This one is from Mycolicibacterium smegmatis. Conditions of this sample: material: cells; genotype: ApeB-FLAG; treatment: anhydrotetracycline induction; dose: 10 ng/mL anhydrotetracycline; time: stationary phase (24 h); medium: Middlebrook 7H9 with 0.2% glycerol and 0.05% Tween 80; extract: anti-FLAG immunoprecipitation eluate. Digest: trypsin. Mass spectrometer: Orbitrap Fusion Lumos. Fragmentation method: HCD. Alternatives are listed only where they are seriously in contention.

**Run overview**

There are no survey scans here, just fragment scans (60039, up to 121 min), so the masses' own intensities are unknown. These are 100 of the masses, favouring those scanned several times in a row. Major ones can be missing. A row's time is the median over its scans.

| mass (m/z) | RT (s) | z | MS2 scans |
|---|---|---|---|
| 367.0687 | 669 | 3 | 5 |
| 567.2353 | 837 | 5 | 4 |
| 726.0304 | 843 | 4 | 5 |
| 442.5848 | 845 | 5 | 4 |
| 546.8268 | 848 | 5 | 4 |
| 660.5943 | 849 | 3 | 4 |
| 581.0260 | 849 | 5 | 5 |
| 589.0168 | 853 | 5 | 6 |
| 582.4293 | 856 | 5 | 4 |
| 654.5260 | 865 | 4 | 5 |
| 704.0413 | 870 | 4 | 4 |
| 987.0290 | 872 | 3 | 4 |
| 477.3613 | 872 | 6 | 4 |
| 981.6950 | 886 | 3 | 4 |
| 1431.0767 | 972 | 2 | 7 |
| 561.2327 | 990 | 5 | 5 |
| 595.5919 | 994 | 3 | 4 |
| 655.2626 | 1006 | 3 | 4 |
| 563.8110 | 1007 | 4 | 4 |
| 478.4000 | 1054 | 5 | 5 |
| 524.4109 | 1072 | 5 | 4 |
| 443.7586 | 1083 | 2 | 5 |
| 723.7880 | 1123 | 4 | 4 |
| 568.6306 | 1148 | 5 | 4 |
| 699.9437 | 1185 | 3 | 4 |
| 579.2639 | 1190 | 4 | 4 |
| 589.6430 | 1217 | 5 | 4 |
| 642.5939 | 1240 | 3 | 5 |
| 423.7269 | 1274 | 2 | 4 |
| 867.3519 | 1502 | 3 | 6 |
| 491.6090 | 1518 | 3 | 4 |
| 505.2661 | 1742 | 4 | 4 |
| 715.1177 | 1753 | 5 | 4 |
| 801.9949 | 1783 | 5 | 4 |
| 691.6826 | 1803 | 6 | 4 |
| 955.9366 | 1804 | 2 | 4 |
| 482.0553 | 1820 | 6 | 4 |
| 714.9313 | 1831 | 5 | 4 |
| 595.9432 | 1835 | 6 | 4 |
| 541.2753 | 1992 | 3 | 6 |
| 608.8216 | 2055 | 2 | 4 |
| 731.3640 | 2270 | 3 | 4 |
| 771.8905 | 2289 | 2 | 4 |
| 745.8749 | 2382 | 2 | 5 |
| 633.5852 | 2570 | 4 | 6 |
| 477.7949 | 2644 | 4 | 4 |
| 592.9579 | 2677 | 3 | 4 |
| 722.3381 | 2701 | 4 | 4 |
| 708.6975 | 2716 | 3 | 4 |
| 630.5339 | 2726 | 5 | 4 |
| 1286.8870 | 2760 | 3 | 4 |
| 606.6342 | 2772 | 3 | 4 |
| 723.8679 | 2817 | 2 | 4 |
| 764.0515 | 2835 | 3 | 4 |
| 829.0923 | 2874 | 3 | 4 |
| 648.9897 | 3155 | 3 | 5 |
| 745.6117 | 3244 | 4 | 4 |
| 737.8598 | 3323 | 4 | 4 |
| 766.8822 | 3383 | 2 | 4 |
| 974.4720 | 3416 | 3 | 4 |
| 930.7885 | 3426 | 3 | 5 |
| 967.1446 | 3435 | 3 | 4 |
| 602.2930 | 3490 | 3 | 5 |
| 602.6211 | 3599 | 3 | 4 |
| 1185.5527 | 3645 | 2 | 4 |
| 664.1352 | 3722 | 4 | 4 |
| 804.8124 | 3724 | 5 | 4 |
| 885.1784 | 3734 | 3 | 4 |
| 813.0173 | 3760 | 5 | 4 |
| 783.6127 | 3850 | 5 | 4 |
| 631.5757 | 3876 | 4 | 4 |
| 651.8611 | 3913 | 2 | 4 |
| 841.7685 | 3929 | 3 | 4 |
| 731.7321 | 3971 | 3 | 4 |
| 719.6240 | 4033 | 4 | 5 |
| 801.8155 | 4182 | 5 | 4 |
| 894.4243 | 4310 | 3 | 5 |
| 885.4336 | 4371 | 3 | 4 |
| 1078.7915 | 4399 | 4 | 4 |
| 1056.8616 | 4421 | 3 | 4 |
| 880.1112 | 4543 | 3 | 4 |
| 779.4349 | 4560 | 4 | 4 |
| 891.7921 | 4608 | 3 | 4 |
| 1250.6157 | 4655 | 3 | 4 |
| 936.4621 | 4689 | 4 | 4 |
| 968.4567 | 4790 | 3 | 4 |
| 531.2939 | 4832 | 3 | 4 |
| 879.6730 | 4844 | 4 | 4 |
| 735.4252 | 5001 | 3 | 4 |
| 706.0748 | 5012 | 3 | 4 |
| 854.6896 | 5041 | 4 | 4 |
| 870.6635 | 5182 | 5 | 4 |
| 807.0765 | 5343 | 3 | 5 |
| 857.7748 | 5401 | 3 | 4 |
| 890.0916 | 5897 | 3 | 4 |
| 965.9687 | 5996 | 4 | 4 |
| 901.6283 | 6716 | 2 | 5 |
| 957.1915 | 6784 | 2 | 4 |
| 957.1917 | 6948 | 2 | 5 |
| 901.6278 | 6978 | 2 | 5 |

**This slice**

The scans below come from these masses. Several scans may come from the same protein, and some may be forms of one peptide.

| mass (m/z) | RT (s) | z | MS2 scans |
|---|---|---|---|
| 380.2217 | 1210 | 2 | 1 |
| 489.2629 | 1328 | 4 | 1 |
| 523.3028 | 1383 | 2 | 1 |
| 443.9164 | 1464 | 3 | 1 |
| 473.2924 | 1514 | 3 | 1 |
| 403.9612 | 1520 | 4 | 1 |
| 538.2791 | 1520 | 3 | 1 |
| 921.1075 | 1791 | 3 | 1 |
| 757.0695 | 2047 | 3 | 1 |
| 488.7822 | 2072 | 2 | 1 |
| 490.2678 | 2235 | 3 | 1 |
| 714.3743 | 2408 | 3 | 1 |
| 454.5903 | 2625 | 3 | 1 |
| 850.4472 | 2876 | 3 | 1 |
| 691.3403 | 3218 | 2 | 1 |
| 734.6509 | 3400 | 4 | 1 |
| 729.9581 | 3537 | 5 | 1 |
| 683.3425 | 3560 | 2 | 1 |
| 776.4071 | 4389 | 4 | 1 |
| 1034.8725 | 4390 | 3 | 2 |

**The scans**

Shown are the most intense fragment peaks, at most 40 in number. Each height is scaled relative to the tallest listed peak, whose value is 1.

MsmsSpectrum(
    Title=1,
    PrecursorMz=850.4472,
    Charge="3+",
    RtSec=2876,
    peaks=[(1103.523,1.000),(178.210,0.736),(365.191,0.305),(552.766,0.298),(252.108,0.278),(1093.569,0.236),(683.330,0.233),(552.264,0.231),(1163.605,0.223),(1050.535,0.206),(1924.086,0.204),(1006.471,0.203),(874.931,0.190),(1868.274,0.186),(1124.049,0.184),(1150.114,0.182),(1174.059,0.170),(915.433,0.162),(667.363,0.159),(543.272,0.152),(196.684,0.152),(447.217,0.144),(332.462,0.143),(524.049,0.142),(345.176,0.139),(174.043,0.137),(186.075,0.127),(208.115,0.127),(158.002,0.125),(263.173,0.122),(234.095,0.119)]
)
Rank 1: GGHLVNVSSAAGLVALPWHGAYSASK, 90%
Ions assigned: 1103.523 = y10+, 365.191 = b4+, 552.766 = y10++ isotope, 252.108 = b3+, 683.330 = y7+, 552.264 = y10++, 1163.605 = b13+, 1050.535 = b12+, 1006.471 = y9+, 667.363 = b15++, 345.176 = internal VSSA, 234.095 = b3-H2O+

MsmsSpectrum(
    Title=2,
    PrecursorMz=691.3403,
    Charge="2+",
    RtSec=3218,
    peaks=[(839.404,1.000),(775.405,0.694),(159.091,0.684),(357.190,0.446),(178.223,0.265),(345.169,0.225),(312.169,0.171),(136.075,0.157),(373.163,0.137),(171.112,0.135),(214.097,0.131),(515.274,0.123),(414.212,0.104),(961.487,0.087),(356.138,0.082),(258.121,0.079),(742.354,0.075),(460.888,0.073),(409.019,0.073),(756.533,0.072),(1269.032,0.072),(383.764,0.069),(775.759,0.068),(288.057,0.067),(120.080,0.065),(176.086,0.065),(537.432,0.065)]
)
Rank 1: VAWWPYSVAM[Oxidation]R, 90%
Ions assigned: 839.404 = y7+, 775.405 = y7-CH4SO+, 159.091 = Imm-W, 357.190 = b3+, 345.169 = internal WW-CO, 136.075 = Imm-Y, 373.163 = internal WW, 171.112 = b2+, 961.487 = y8-CH4SO+, 258.121 = internal AW, 742.354 = y6+

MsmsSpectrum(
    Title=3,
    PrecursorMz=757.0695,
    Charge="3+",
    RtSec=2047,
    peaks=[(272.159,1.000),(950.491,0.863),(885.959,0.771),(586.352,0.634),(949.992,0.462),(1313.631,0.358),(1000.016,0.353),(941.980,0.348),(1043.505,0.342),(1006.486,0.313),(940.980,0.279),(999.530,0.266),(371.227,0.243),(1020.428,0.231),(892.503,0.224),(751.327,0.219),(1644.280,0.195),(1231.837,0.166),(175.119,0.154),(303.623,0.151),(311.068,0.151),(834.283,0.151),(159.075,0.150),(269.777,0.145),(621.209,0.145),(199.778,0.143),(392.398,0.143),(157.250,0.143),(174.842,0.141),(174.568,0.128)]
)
Rank 1: TGLVQTVEIAGVDREDPDVKK, 90%
Ions assigned: 272.159 = b3+, 950.491 = y17++ isotope, 885.959 = y16++, 586.352 = y5+, 949.992 = y17++, 940.980 = y17-H2O++, 999.530 = y18++, 371.227 = b4+, 159.075 = b2+

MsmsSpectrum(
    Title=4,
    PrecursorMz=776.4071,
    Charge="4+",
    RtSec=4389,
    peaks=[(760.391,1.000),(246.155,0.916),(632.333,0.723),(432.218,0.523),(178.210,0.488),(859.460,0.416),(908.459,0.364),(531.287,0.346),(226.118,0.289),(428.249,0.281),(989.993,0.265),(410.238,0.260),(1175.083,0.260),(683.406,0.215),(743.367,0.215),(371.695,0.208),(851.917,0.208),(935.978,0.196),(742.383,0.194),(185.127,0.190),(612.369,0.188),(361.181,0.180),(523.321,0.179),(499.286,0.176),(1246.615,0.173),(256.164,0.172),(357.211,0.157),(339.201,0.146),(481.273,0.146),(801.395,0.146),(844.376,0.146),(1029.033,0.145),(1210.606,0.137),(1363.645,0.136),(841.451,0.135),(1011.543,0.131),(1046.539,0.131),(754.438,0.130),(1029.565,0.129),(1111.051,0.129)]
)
Rank 1: ATALALAAAGAELYLTDRDADGLVQTVADAR, 99%
Ions assigned: 760.391 = y7+, 246.155 = y2+, 632.333 = y6+, 432.218 = y4+, 859.460 = y8+, 908.459 = y17++, 531.287 = y5+, 226.118 = b3-H2O+, 428.249 = b5+, 989.993 = y18++, 410.238 = b5-H2O+, 1175.083 = y22++, 683.406 = b8+, 743.367 = y7-NH3+, 371.695 = y7-H2O++, 851.917 = y16++, 935.978 = b19-NH3++, 742.383 = y7-H2O+, 185.127 = internal AL, 612.369 = b7+, 361.181 = y3+, 523.321 = b6-H2O+, 256.164 = internal ALA, 357.211 = b4+, 339.201 = b4-H2O+, 801.395 = y15++, 1210.606 = y23++, 841.451 = y8-H2O+, 1011.543 = b12+, 1046.539 = y19++, 754.438 = b9+, 1029.565 = y10+, 1111.051 = y20++

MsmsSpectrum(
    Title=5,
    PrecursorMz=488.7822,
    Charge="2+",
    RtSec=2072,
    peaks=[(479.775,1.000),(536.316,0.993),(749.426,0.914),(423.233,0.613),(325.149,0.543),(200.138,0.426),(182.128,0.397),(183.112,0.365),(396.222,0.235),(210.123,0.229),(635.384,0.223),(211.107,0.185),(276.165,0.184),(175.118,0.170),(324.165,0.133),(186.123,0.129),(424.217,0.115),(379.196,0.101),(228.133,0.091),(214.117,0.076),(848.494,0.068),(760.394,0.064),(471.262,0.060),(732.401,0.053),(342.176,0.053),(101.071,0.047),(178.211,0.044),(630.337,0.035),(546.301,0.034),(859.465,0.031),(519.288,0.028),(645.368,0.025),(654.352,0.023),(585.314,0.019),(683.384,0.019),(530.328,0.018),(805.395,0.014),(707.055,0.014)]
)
Rank 1: QVNVLFTR, 99%
Ions assigned: 479.775 = prec-H2O++, 536.316 = y4+, 749.426 = y6+, 423.233 = y3+, 325.149 = b3-NH3+, 200.138 = a2+, 210.123 = b2-H2O+, 635.384 = y5+, 211.107 = b2-NH3+, 276.165 = y2+, 175.118 = y1+, 324.165 = b3-H2O+, 186.123 = internal VN-CO, 424.217 = b4-NH3+, 228.133 = b2+, 214.117 = internal VN, 848.494 = y7+, 732.401 = y6-NH3+, 342.176 = b3+, 101.071 = a1+, 519.288 = y4-NH3+, 683.384 = b6-H2O+

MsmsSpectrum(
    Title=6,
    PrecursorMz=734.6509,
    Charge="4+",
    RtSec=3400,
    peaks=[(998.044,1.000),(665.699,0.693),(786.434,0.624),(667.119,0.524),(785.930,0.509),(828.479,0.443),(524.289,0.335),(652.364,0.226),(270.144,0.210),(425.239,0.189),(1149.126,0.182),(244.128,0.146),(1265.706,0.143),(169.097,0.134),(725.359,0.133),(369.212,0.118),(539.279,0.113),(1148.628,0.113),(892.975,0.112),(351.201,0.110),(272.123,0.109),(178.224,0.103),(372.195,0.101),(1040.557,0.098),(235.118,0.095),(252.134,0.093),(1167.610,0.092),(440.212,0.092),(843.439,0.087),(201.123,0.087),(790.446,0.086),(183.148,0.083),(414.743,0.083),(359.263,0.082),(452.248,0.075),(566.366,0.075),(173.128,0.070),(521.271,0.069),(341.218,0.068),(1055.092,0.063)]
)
Rank 1: N[Deamidated]GVPATVTSIPLVDPHAPKPDPSIGDLVK, 80%
Ions assigned: 998.044 = y19++, 665.699 = y19+++, 786.434 = y15++ isotope, 785.930 = y15++, 828.479 = y8+, 524.289 = y15+++, 270.144 = internal PAT, 425.239 = internal PLVD, 1149.126 = y22++ isotope, 244.128 = a3+, 1265.706 = y12+, 169.097 = internal PA, 369.212 = internal VPAT, 1148.628 = y22++, 892.975 = y17++, 272.123 = b3+, 1040.557 = y10+, 235.118 = internal PH, 252.134 = internal PAT-H2O, 440.212 = b5+, 843.439 = y16++, 201.123 = internal TV, 414.743 = y8++, 359.263 = y3+, 173.128 = internal TV-CO

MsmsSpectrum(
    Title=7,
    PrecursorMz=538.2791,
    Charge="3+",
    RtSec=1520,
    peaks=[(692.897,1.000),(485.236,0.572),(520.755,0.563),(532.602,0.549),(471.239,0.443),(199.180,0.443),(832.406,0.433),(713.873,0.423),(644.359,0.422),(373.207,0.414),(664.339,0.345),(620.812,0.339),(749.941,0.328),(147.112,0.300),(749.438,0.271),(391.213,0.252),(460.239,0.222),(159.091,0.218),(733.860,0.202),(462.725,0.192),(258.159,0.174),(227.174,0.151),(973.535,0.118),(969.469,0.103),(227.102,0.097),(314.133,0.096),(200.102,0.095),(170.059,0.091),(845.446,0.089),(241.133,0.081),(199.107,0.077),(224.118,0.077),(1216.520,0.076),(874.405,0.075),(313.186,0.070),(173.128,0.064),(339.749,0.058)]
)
Rank 1: WVDRFAGHAISPEK, 99%
Ions assigned: 485.236 = b8++, 520.755 = b9++, 532.602 = prec-NH3+++, 832.406 = b7+, 713.873 = y13++, 644.359 = y6+, 373.207 = y3+, 664.339 = y12++, 620.812 = b11++, 147.112 = y1+, 391.213 = y7++, 460.239 = y4+, 159.091 = Imm-W, 733.860 = b13++, 258.159 = a2+, 969.469 = b8+, 227.102 = internal PE, 314.133 = internal SPE, 199.107 = internal PE-CO

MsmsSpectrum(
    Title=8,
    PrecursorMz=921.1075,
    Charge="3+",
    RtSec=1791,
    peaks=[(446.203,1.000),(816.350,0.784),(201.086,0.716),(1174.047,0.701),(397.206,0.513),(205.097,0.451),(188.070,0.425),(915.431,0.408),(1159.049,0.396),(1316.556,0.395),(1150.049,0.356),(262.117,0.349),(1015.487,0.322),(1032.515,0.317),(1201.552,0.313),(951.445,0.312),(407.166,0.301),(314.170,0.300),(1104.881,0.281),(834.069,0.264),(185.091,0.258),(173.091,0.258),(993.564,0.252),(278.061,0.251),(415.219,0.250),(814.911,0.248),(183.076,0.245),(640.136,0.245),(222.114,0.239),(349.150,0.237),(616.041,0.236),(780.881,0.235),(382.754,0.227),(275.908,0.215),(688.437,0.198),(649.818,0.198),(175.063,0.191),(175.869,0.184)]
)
Rank 1: EALTPGHDKTPAQVDADAKPASDPSGW, 90%
Ions assigned: 446.203 = y4+, 816.350 = y8+, 201.086 = b2+, 1174.047 = y23++, 397.206 = b4-H2O+, 205.097 = y1+, 915.431 = prec-NH3+++, 1316.556 = y13+, 1150.049 = b23-NH3++, 262.117 = y2+, 1015.487 = y10+, 1032.515 = b10-H2O+, 1201.552 = y12+, 407.166 = internal PGHD, 314.170 = b3+, 185.091 = internal PS, 173.091 = a2+, 415.219 = b4+, 183.076 = b2-H2O+, 349.150 = y3+, 780.881 = b15++

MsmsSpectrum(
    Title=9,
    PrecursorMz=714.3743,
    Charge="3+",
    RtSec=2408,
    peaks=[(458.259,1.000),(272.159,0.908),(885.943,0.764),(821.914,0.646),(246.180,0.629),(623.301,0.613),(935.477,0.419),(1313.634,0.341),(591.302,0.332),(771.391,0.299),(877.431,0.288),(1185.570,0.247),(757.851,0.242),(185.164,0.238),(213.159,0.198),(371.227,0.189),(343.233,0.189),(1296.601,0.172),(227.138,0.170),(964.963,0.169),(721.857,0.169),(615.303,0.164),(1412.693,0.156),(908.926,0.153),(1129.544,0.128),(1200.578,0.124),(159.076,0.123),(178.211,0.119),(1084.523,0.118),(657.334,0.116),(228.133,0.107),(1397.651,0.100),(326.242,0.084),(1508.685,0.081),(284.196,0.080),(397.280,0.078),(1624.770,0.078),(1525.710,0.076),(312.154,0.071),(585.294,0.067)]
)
Relative to scan 3, this peptide measures about 128.09 Da lighter. The peaks in common include scan 3's b2+, b3+ and b4+. Moved by the same mass, divided by the ion's charge: that scan's y5+ to 458.259 (y4+ here), y16++ to 821.914 (y15++ here), y17++ to 885.943 (y16++ here), y18++ to 935.477 (y17++ here).
Rank 1: TGLVQTVEIAGVDREDPDVK, 99%
Ions assigned: 458.259 = y4+, 272.159 = b3+, 885.943 = y16++, 821.914 = y15++, 246.180 = y2+, 935.477 = y17++, 771.391 = y14++, 877.431 = y16-NH3++, 185.164 = internal LV-CO, 213.159 = internal LV, 371.227 = b4+, 343.233 = a4+, 721.857 = y13++, 1129.544 = y10+, 1200.578 = y11+, 159.076 = b2+, 657.334 = y12++, 228.133 = internal VQ, 312.154 = internal PDV

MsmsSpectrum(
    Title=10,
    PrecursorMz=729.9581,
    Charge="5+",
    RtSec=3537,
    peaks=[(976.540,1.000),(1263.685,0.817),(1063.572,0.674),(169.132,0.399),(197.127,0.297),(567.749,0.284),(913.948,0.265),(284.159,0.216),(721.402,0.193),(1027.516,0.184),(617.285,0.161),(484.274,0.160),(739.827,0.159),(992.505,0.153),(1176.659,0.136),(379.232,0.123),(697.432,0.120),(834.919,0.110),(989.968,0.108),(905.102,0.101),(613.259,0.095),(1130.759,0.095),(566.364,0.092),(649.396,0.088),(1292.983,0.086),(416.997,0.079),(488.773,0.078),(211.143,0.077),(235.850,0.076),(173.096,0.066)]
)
Rank 1: DIHAAHGSMDVVMNIAGVSAWGTVDRLSHQQWR as its M+1 isotope, 60%
Ions assigned: 567.749 = b11++, 913.948 = y15++, 1027.516 = y18++, 617.285 = b12++, 739.827 = b14++, 834.919 = y13++

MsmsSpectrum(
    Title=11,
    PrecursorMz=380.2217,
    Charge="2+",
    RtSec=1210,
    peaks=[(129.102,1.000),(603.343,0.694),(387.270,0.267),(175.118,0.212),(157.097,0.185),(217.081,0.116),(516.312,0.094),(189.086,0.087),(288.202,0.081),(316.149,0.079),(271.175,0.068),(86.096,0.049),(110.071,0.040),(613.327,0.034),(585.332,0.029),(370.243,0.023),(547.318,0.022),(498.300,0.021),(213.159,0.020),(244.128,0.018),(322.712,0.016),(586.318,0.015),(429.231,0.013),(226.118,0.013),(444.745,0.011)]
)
Rank 1: GVSEVLR, 99%
Ions assigned: 129.102 = a2+, 603.343 = y5+, 387.270 = y3+, 175.118 = y1+, 157.097 = b2+, 217.081 = internal SE, 516.312 = y4+, 189.086 = internal SE-CO, 288.202 = y2+, 316.149 = internal VSE, 271.175 = y2-NH3+, 86.096 = Imm-L/I, 370.243 = y3-NH3+, 498.300 = y4-H2O+, 213.159 = internal VL, 244.128 = b3+, 586.318 = y5-NH3+, 429.231 = internal SEVL, 226.118 = b3-H2O+

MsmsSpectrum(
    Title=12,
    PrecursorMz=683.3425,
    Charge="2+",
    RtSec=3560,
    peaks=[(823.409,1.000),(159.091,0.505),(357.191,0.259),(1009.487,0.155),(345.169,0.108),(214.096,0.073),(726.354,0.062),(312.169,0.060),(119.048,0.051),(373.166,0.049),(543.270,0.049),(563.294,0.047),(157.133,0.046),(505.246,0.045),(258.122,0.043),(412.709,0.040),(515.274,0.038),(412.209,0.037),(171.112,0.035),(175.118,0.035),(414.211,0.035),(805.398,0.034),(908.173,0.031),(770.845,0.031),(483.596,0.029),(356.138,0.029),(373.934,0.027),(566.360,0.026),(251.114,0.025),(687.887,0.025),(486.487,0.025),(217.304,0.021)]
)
Compared with scan 2, the neutral mass is about 16.00 Da lighter. The peaks in common include scan 2's b2+ and b3+. Shifted by that mass: that scan's y6+ to 726.354, y7+ to 823.409.
Rank 1: VAWWPYSVAMR, 99%
Ions assigned: 823.409 = y7+, 159.091 = Imm-W, 357.191 = b3+, 1009.487 = y8+, 345.169 = internal WW-CO, 726.354 = y6+, 373.166 = internal WW, 543.270 = b4+, 563.294 = y5+, 505.246 = y8++, 258.122 = internal AW, 515.274 = a4+, 412.209 = y7++, 171.112 = b2+, 175.118 = y1+, 805.398 = y7-H2O+

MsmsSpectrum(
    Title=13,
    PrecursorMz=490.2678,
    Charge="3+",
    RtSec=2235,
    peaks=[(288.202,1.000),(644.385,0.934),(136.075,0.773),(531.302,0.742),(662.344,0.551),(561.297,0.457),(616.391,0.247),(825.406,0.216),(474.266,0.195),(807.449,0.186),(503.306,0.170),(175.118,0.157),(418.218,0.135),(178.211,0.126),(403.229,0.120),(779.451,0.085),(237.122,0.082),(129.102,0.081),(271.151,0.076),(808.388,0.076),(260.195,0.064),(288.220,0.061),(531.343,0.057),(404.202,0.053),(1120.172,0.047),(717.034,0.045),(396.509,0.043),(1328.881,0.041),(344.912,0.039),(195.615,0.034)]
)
Rank 1: NRFLIYTSADIR, 99%
Ions assigned: 288.202 = y2+, 644.385 = b5+, 136.075 = Imm-Y, 531.302 = b4+, 662.344 = y6+, 561.297 = y5+, 616.391 = a5+, 825.406 = y7+, 474.266 = y4+, 807.449 = b6+, 503.306 = a4+, 175.118 = y1+, 418.218 = b3+, 403.229 = y3+, 779.451 = a6+, 271.151 = b2+, 808.388 = y7-NH3+, 404.202 = y7-H2O++

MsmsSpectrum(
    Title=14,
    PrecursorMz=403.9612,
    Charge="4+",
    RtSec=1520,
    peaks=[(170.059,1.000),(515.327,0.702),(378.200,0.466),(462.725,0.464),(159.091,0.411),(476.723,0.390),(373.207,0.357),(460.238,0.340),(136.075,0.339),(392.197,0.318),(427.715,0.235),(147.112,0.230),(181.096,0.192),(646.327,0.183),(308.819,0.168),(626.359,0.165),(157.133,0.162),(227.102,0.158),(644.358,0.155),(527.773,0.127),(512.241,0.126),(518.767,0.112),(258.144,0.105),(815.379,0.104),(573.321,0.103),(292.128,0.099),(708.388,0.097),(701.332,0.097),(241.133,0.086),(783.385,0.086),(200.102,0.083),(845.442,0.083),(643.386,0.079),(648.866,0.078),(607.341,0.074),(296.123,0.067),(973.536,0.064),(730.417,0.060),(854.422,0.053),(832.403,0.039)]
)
The same neutral mass as scan 7, in a different charge state and at about the same time. Recurring here: that scan's b7+, y1+, y3+, y4+ and y6+.
Rank 1: WVDRFAGHAISPEK, 90%
Ions assigned: 159.091 = Imm-W, 476.723 = b8-NH3++, 373.207 = y3+, 460.238 = y4+, 147.112 = y1+, 644.358 = y6+, 512.241 = b9-NH3++, 258.144 = y2-H2O+, 815.379 = b7-NH3+, 573.321 = y5+, 832.403 = b7+

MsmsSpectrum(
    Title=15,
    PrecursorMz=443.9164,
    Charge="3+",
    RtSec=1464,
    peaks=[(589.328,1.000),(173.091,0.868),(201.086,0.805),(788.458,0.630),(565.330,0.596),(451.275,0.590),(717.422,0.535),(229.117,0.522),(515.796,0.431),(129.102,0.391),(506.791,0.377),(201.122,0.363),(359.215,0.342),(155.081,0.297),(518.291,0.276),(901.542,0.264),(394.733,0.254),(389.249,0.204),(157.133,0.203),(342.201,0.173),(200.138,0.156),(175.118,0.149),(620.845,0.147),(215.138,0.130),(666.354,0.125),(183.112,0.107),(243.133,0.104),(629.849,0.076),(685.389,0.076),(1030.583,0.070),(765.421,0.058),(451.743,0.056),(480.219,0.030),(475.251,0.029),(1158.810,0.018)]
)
Rank 1: AEVELAKAEITR, 99%
Ions assigned: 589.328 = y5+, 173.091 = a2+, 201.086 = b2+, 788.458 = y7+, 565.330 = y10++, 451.275 = y8++, 717.422 = y6+, 229.117 = internal EV, 515.796 = y9++, 506.791 = y9-H2O++, 201.122 = internal EV-CO, 359.215 = y6++, 518.291 = y4+, 901.542 = y8+, 394.733 = y7++, 389.249 = y3+, 342.201 = internal VEL, 200.138 = internal AK, 175.118 = y1+, 620.845 = y11-H2O++, 215.138 = internal IT, 243.133 = internal EL, 629.849 = y11++, 1030.583 = y9+

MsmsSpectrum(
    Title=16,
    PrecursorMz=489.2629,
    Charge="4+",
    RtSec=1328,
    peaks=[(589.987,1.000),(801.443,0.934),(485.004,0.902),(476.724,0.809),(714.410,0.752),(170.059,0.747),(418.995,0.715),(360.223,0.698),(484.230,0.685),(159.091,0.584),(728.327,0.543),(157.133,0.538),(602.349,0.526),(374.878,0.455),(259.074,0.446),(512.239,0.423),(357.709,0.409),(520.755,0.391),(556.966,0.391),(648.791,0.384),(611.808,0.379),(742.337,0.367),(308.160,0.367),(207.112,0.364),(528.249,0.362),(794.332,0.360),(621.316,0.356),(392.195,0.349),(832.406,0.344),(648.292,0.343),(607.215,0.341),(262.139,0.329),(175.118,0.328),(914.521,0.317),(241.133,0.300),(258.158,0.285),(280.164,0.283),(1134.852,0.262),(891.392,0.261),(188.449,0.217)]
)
Against scan 14, the neutral mass is about 341.21 Da heavier. Shared peaks include that scan's b7+. Moved by the same mass: that scan's y3+ to 714.410 (y7+ here), y4+ to 801.443 (y8+ here), y5+ to 914.521 (y9+ here).
Rank 1: WVDRFAGHAISPEKAAAK, 90%
Ions assigned: 589.987 = y17+++, 801.443 = y8+, 485.004 = prec-NH3++++, 476.724 = b8-NH3++, 714.410 = y7+, 360.223 = y4+, 159.091 = Imm-W, 374.878 = y11+++, 512.239 = b9-NH3++, 357.709 = y7++, 520.755 = b9++, 556.966 = y16+++, 611.808 = b11-H2O++, 832.406 = b7+, 914.521 = y9+, 258.158 = a2+

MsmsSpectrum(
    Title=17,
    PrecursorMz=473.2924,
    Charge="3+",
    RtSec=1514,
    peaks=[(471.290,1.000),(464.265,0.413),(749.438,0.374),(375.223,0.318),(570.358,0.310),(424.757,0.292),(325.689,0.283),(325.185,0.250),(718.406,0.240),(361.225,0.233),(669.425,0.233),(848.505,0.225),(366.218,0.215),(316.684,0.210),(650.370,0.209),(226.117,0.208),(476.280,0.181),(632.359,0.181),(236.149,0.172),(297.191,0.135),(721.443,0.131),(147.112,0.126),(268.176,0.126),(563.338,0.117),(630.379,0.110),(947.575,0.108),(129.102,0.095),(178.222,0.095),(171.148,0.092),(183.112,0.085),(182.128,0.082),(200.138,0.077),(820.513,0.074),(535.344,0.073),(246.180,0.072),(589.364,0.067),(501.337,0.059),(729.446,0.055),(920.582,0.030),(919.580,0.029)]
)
Rank 1: HRIGVSVVVPGAVK, 99%
Ions assigned: 471.290 = y5+, 749.438 = b7+, 375.223 = b7++, 570.358 = y6+, 424.757 = b8++, 325.689 = b6++, 325.185 = internal VPGA, 669.425 = y7+, 848.505 = b8+, 366.218 = b7-H2O++, 316.684 = b6-H2O++, 650.370 = b6+, 226.117 = internal PGA, 632.359 = b6-H2O+, 236.149 = y5++, 721.443 = a7+, 147.112 = y1+, 563.338 = b5+, 947.575 = b9+, 129.102 = y1-H2O+, 820.513 = a8+, 535.344 = a5+, 246.180 = y2+, 920.582 = a9+ isotope, 919.580 = a9+

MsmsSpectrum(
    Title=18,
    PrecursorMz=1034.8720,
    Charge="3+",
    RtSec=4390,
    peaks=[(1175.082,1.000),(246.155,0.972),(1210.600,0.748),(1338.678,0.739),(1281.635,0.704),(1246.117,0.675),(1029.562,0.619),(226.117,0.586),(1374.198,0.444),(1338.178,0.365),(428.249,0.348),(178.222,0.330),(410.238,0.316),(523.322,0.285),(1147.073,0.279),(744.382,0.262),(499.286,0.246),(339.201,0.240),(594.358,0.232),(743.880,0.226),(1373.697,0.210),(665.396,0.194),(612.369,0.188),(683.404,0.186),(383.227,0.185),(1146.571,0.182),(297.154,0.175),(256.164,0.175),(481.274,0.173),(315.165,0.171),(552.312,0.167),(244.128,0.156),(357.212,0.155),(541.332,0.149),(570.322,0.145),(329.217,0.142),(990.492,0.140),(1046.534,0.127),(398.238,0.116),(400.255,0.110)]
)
Same neutral mass as scan 4, in a different charge state and at about the same time. The peaks in common include scan 4's b5+, b7+, b8+, y2+, y10+, y19++, y22++ and y23++.
Rank 1: ATALALAAAGAELYLTDRDADGLVQTVADAR, 90%
Ions assigned: 1175.082 = y22++, 246.155 = y2+, 1210.600 = y23++, 1338.678 = y26++ isotope, 1281.635 = y25++, 1246.117 = y24++, 1029.562 = y10+, 226.117 = b3-H2O+, 1374.198 = y27++ isotope, 1338.178 = y26++, 428.249 = b5+, 410.238 = b5-H2O+, 523.322 = b6-H2O+, 1147.073 = y21++ isotope, 744.382 = y14++ isotope, 339.201 = b4-H2O+, 594.358 = b7-H2O+, 743.880 = y14++, 1373.697 = y27++, 665.396 = b8-H2O+, 612.369 = b7+, 683.404 = b8+, 1146.571 = y21++, 256.164 = internal ALA, 244.128 = b3+, 357.212 = b4+, 541.332 = b6+, 329.217 = a4+, 1046.534 = y19++, 398.238 = internal GLVQ, 400.255 = a5+

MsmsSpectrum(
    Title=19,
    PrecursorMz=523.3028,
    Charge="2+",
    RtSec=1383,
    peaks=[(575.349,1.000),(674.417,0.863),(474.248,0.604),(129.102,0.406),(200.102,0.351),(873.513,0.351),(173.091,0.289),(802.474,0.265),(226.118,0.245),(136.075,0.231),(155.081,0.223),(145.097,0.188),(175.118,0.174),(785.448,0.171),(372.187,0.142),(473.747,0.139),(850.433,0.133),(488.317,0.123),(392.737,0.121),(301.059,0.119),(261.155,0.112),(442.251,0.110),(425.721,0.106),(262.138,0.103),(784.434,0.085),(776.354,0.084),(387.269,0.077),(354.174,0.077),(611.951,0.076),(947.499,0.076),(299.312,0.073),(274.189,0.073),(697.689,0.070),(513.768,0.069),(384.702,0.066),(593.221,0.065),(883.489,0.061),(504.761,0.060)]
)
Rank 1: ATAQVSTLVR, 99%
Ions assigned: 575.349 = y5+, 674.417 = y6+, 200.102 = internal AQ, 873.513 = y8+, 173.091 = b2+, 802.474 = y7+, 226.118 = b3-H2O+, 155.081 = b2-H2O+, 145.097 = a2+, 175.118 = y1+, 785.448 = y7-NH3+, 372.187 = b4+, 488.317 = y4+, 392.737 = y7-H2O++, 387.269 = y3+, 354.174 = b4-H2O+, 274.189 = y2+

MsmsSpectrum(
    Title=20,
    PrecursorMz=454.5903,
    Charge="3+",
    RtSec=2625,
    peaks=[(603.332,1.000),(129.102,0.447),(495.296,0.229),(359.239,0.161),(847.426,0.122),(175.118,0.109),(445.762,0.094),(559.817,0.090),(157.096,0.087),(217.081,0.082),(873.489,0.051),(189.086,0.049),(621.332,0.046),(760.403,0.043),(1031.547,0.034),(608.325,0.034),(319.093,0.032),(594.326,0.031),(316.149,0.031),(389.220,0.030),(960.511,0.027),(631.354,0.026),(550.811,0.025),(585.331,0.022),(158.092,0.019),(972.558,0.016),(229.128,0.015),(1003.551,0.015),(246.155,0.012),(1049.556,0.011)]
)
Rank 1: GVSEVLRFDLAR, 99%
Ions assigned: 603.332 = y10++, 129.102 = a2+, 495.296 = y8++, 359.239 = y3+, 175.118 = y1+, 445.762 = y7++, 559.817 = y9++, 157.096 = b2+, 217.081 = internal SE, 873.489 = y7-NH3+, 189.086 = internal SE-CO, 621.332 = y5+, 760.403 = y6-NH3+, 594.326 = b11++, 316.149 = internal VSE, 389.220 = y6++, 550.811 = y9-H2O++, 158.092 = y1-NH3+, 972.558 = y8-NH3+, 229.128 = y2-NH3+, 246.155 = y2+

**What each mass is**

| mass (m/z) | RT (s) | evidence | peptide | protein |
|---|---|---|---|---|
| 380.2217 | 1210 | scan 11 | GVSEVLR | Short chain dehydrogenase (A0QR74) |
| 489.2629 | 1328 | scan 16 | WVDRFAGHAISPEKAAAK | Short chain dehydrogenase (A0QR74) |
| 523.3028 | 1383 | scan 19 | ATAQVSTLVR | Conserved transmembrane protein (I7GG68) |
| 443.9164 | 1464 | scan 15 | AEVELAKAEITR | Conserved transmembrane protein (I7GG68) |
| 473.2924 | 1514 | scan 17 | HRIGVSVVVPGAVK | Short chain dehydrogenase (A0QR74) |
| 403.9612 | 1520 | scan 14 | WVDRFAGHAISPEK | Short chain dehydrogenase (A0QR74) |
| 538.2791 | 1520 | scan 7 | WVDRFAGHAISPEK | Short chain dehydrogenase (A0QR74) |
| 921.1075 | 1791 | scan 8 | EALTPGHDKTPAQVDADAKPASDPSGW | Conserved transmembrane protein (I7GG68) |
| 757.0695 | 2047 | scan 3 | TGLVQTVEIAGVDREDPDVKK | Short chain dehydrogenase (A0QR74) |
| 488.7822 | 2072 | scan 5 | QVNVLFTR | Short chain dehydrogenase (A0QR74) |
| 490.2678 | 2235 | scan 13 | NRFLIYTSADIR | Short chain dehydrogenase (A0QR74) |
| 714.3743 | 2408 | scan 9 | TGLVQTVEIAGVDREDPDVK | Short chain dehydrogenase (A0QR74) |
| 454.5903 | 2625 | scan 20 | GVSEVLRFDLAR | Short chain dehydrogenase (A0QR74) |
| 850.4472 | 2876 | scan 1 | GGHLVNVSSAAGLVALPWHGAYSASK | Short chain dehydrogenase (A0QR74) |
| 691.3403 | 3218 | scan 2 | VAWWPYSVAM[Oxidation]R | Short chain dehydrogenase (A0QR74) |
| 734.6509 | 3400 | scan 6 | N[Deamidated]GVPATVTSIPLVDPHAPKPDPSIGDLVK (uncertain) | Conserved transmembrane protein (I7GG68), if the peptide is right |
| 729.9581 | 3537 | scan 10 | DIHAAHGSMDVVMNIAGVSAWGTVDRLSHQQWR as its M+1 isotope (uncertain) | Short chain dehydrogenase (A0QR74), if the peptide is right |
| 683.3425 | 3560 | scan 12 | VAWWPYSVAMR | Short chain dehydrogenase (A0QR74) |
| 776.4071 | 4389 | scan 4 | ATALALAAAGAELYLTDRDADGLVQTVADAR | Short chain dehydrogenase (A0QR74) |
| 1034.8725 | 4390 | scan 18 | ATALALAAAGAELYLTDRDADGLVQTVADAR | Short chain dehydrogenase (A0QR74) |

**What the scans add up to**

- Scans 1, 2, 3, 4, 5, 7, 9, 11, 12, 13, 14, 16, 17, 18 and 20: 12 peptides of Short chain dehydrogenase (MSMEG_1011, A0QR74). These scans cover residues 24-54, 139-164, 169-233, 241-252 and 260-278 of its 287 residues. Scan 10 may belong here too.
- Scans 8, 15 and 19: 3 peptides of Conserved transmembrane protein (MSMEI_6022, I7GG68). These scans cover residues 38-59 and 143-169 of its 169 residues. Scan 6 may belong here too.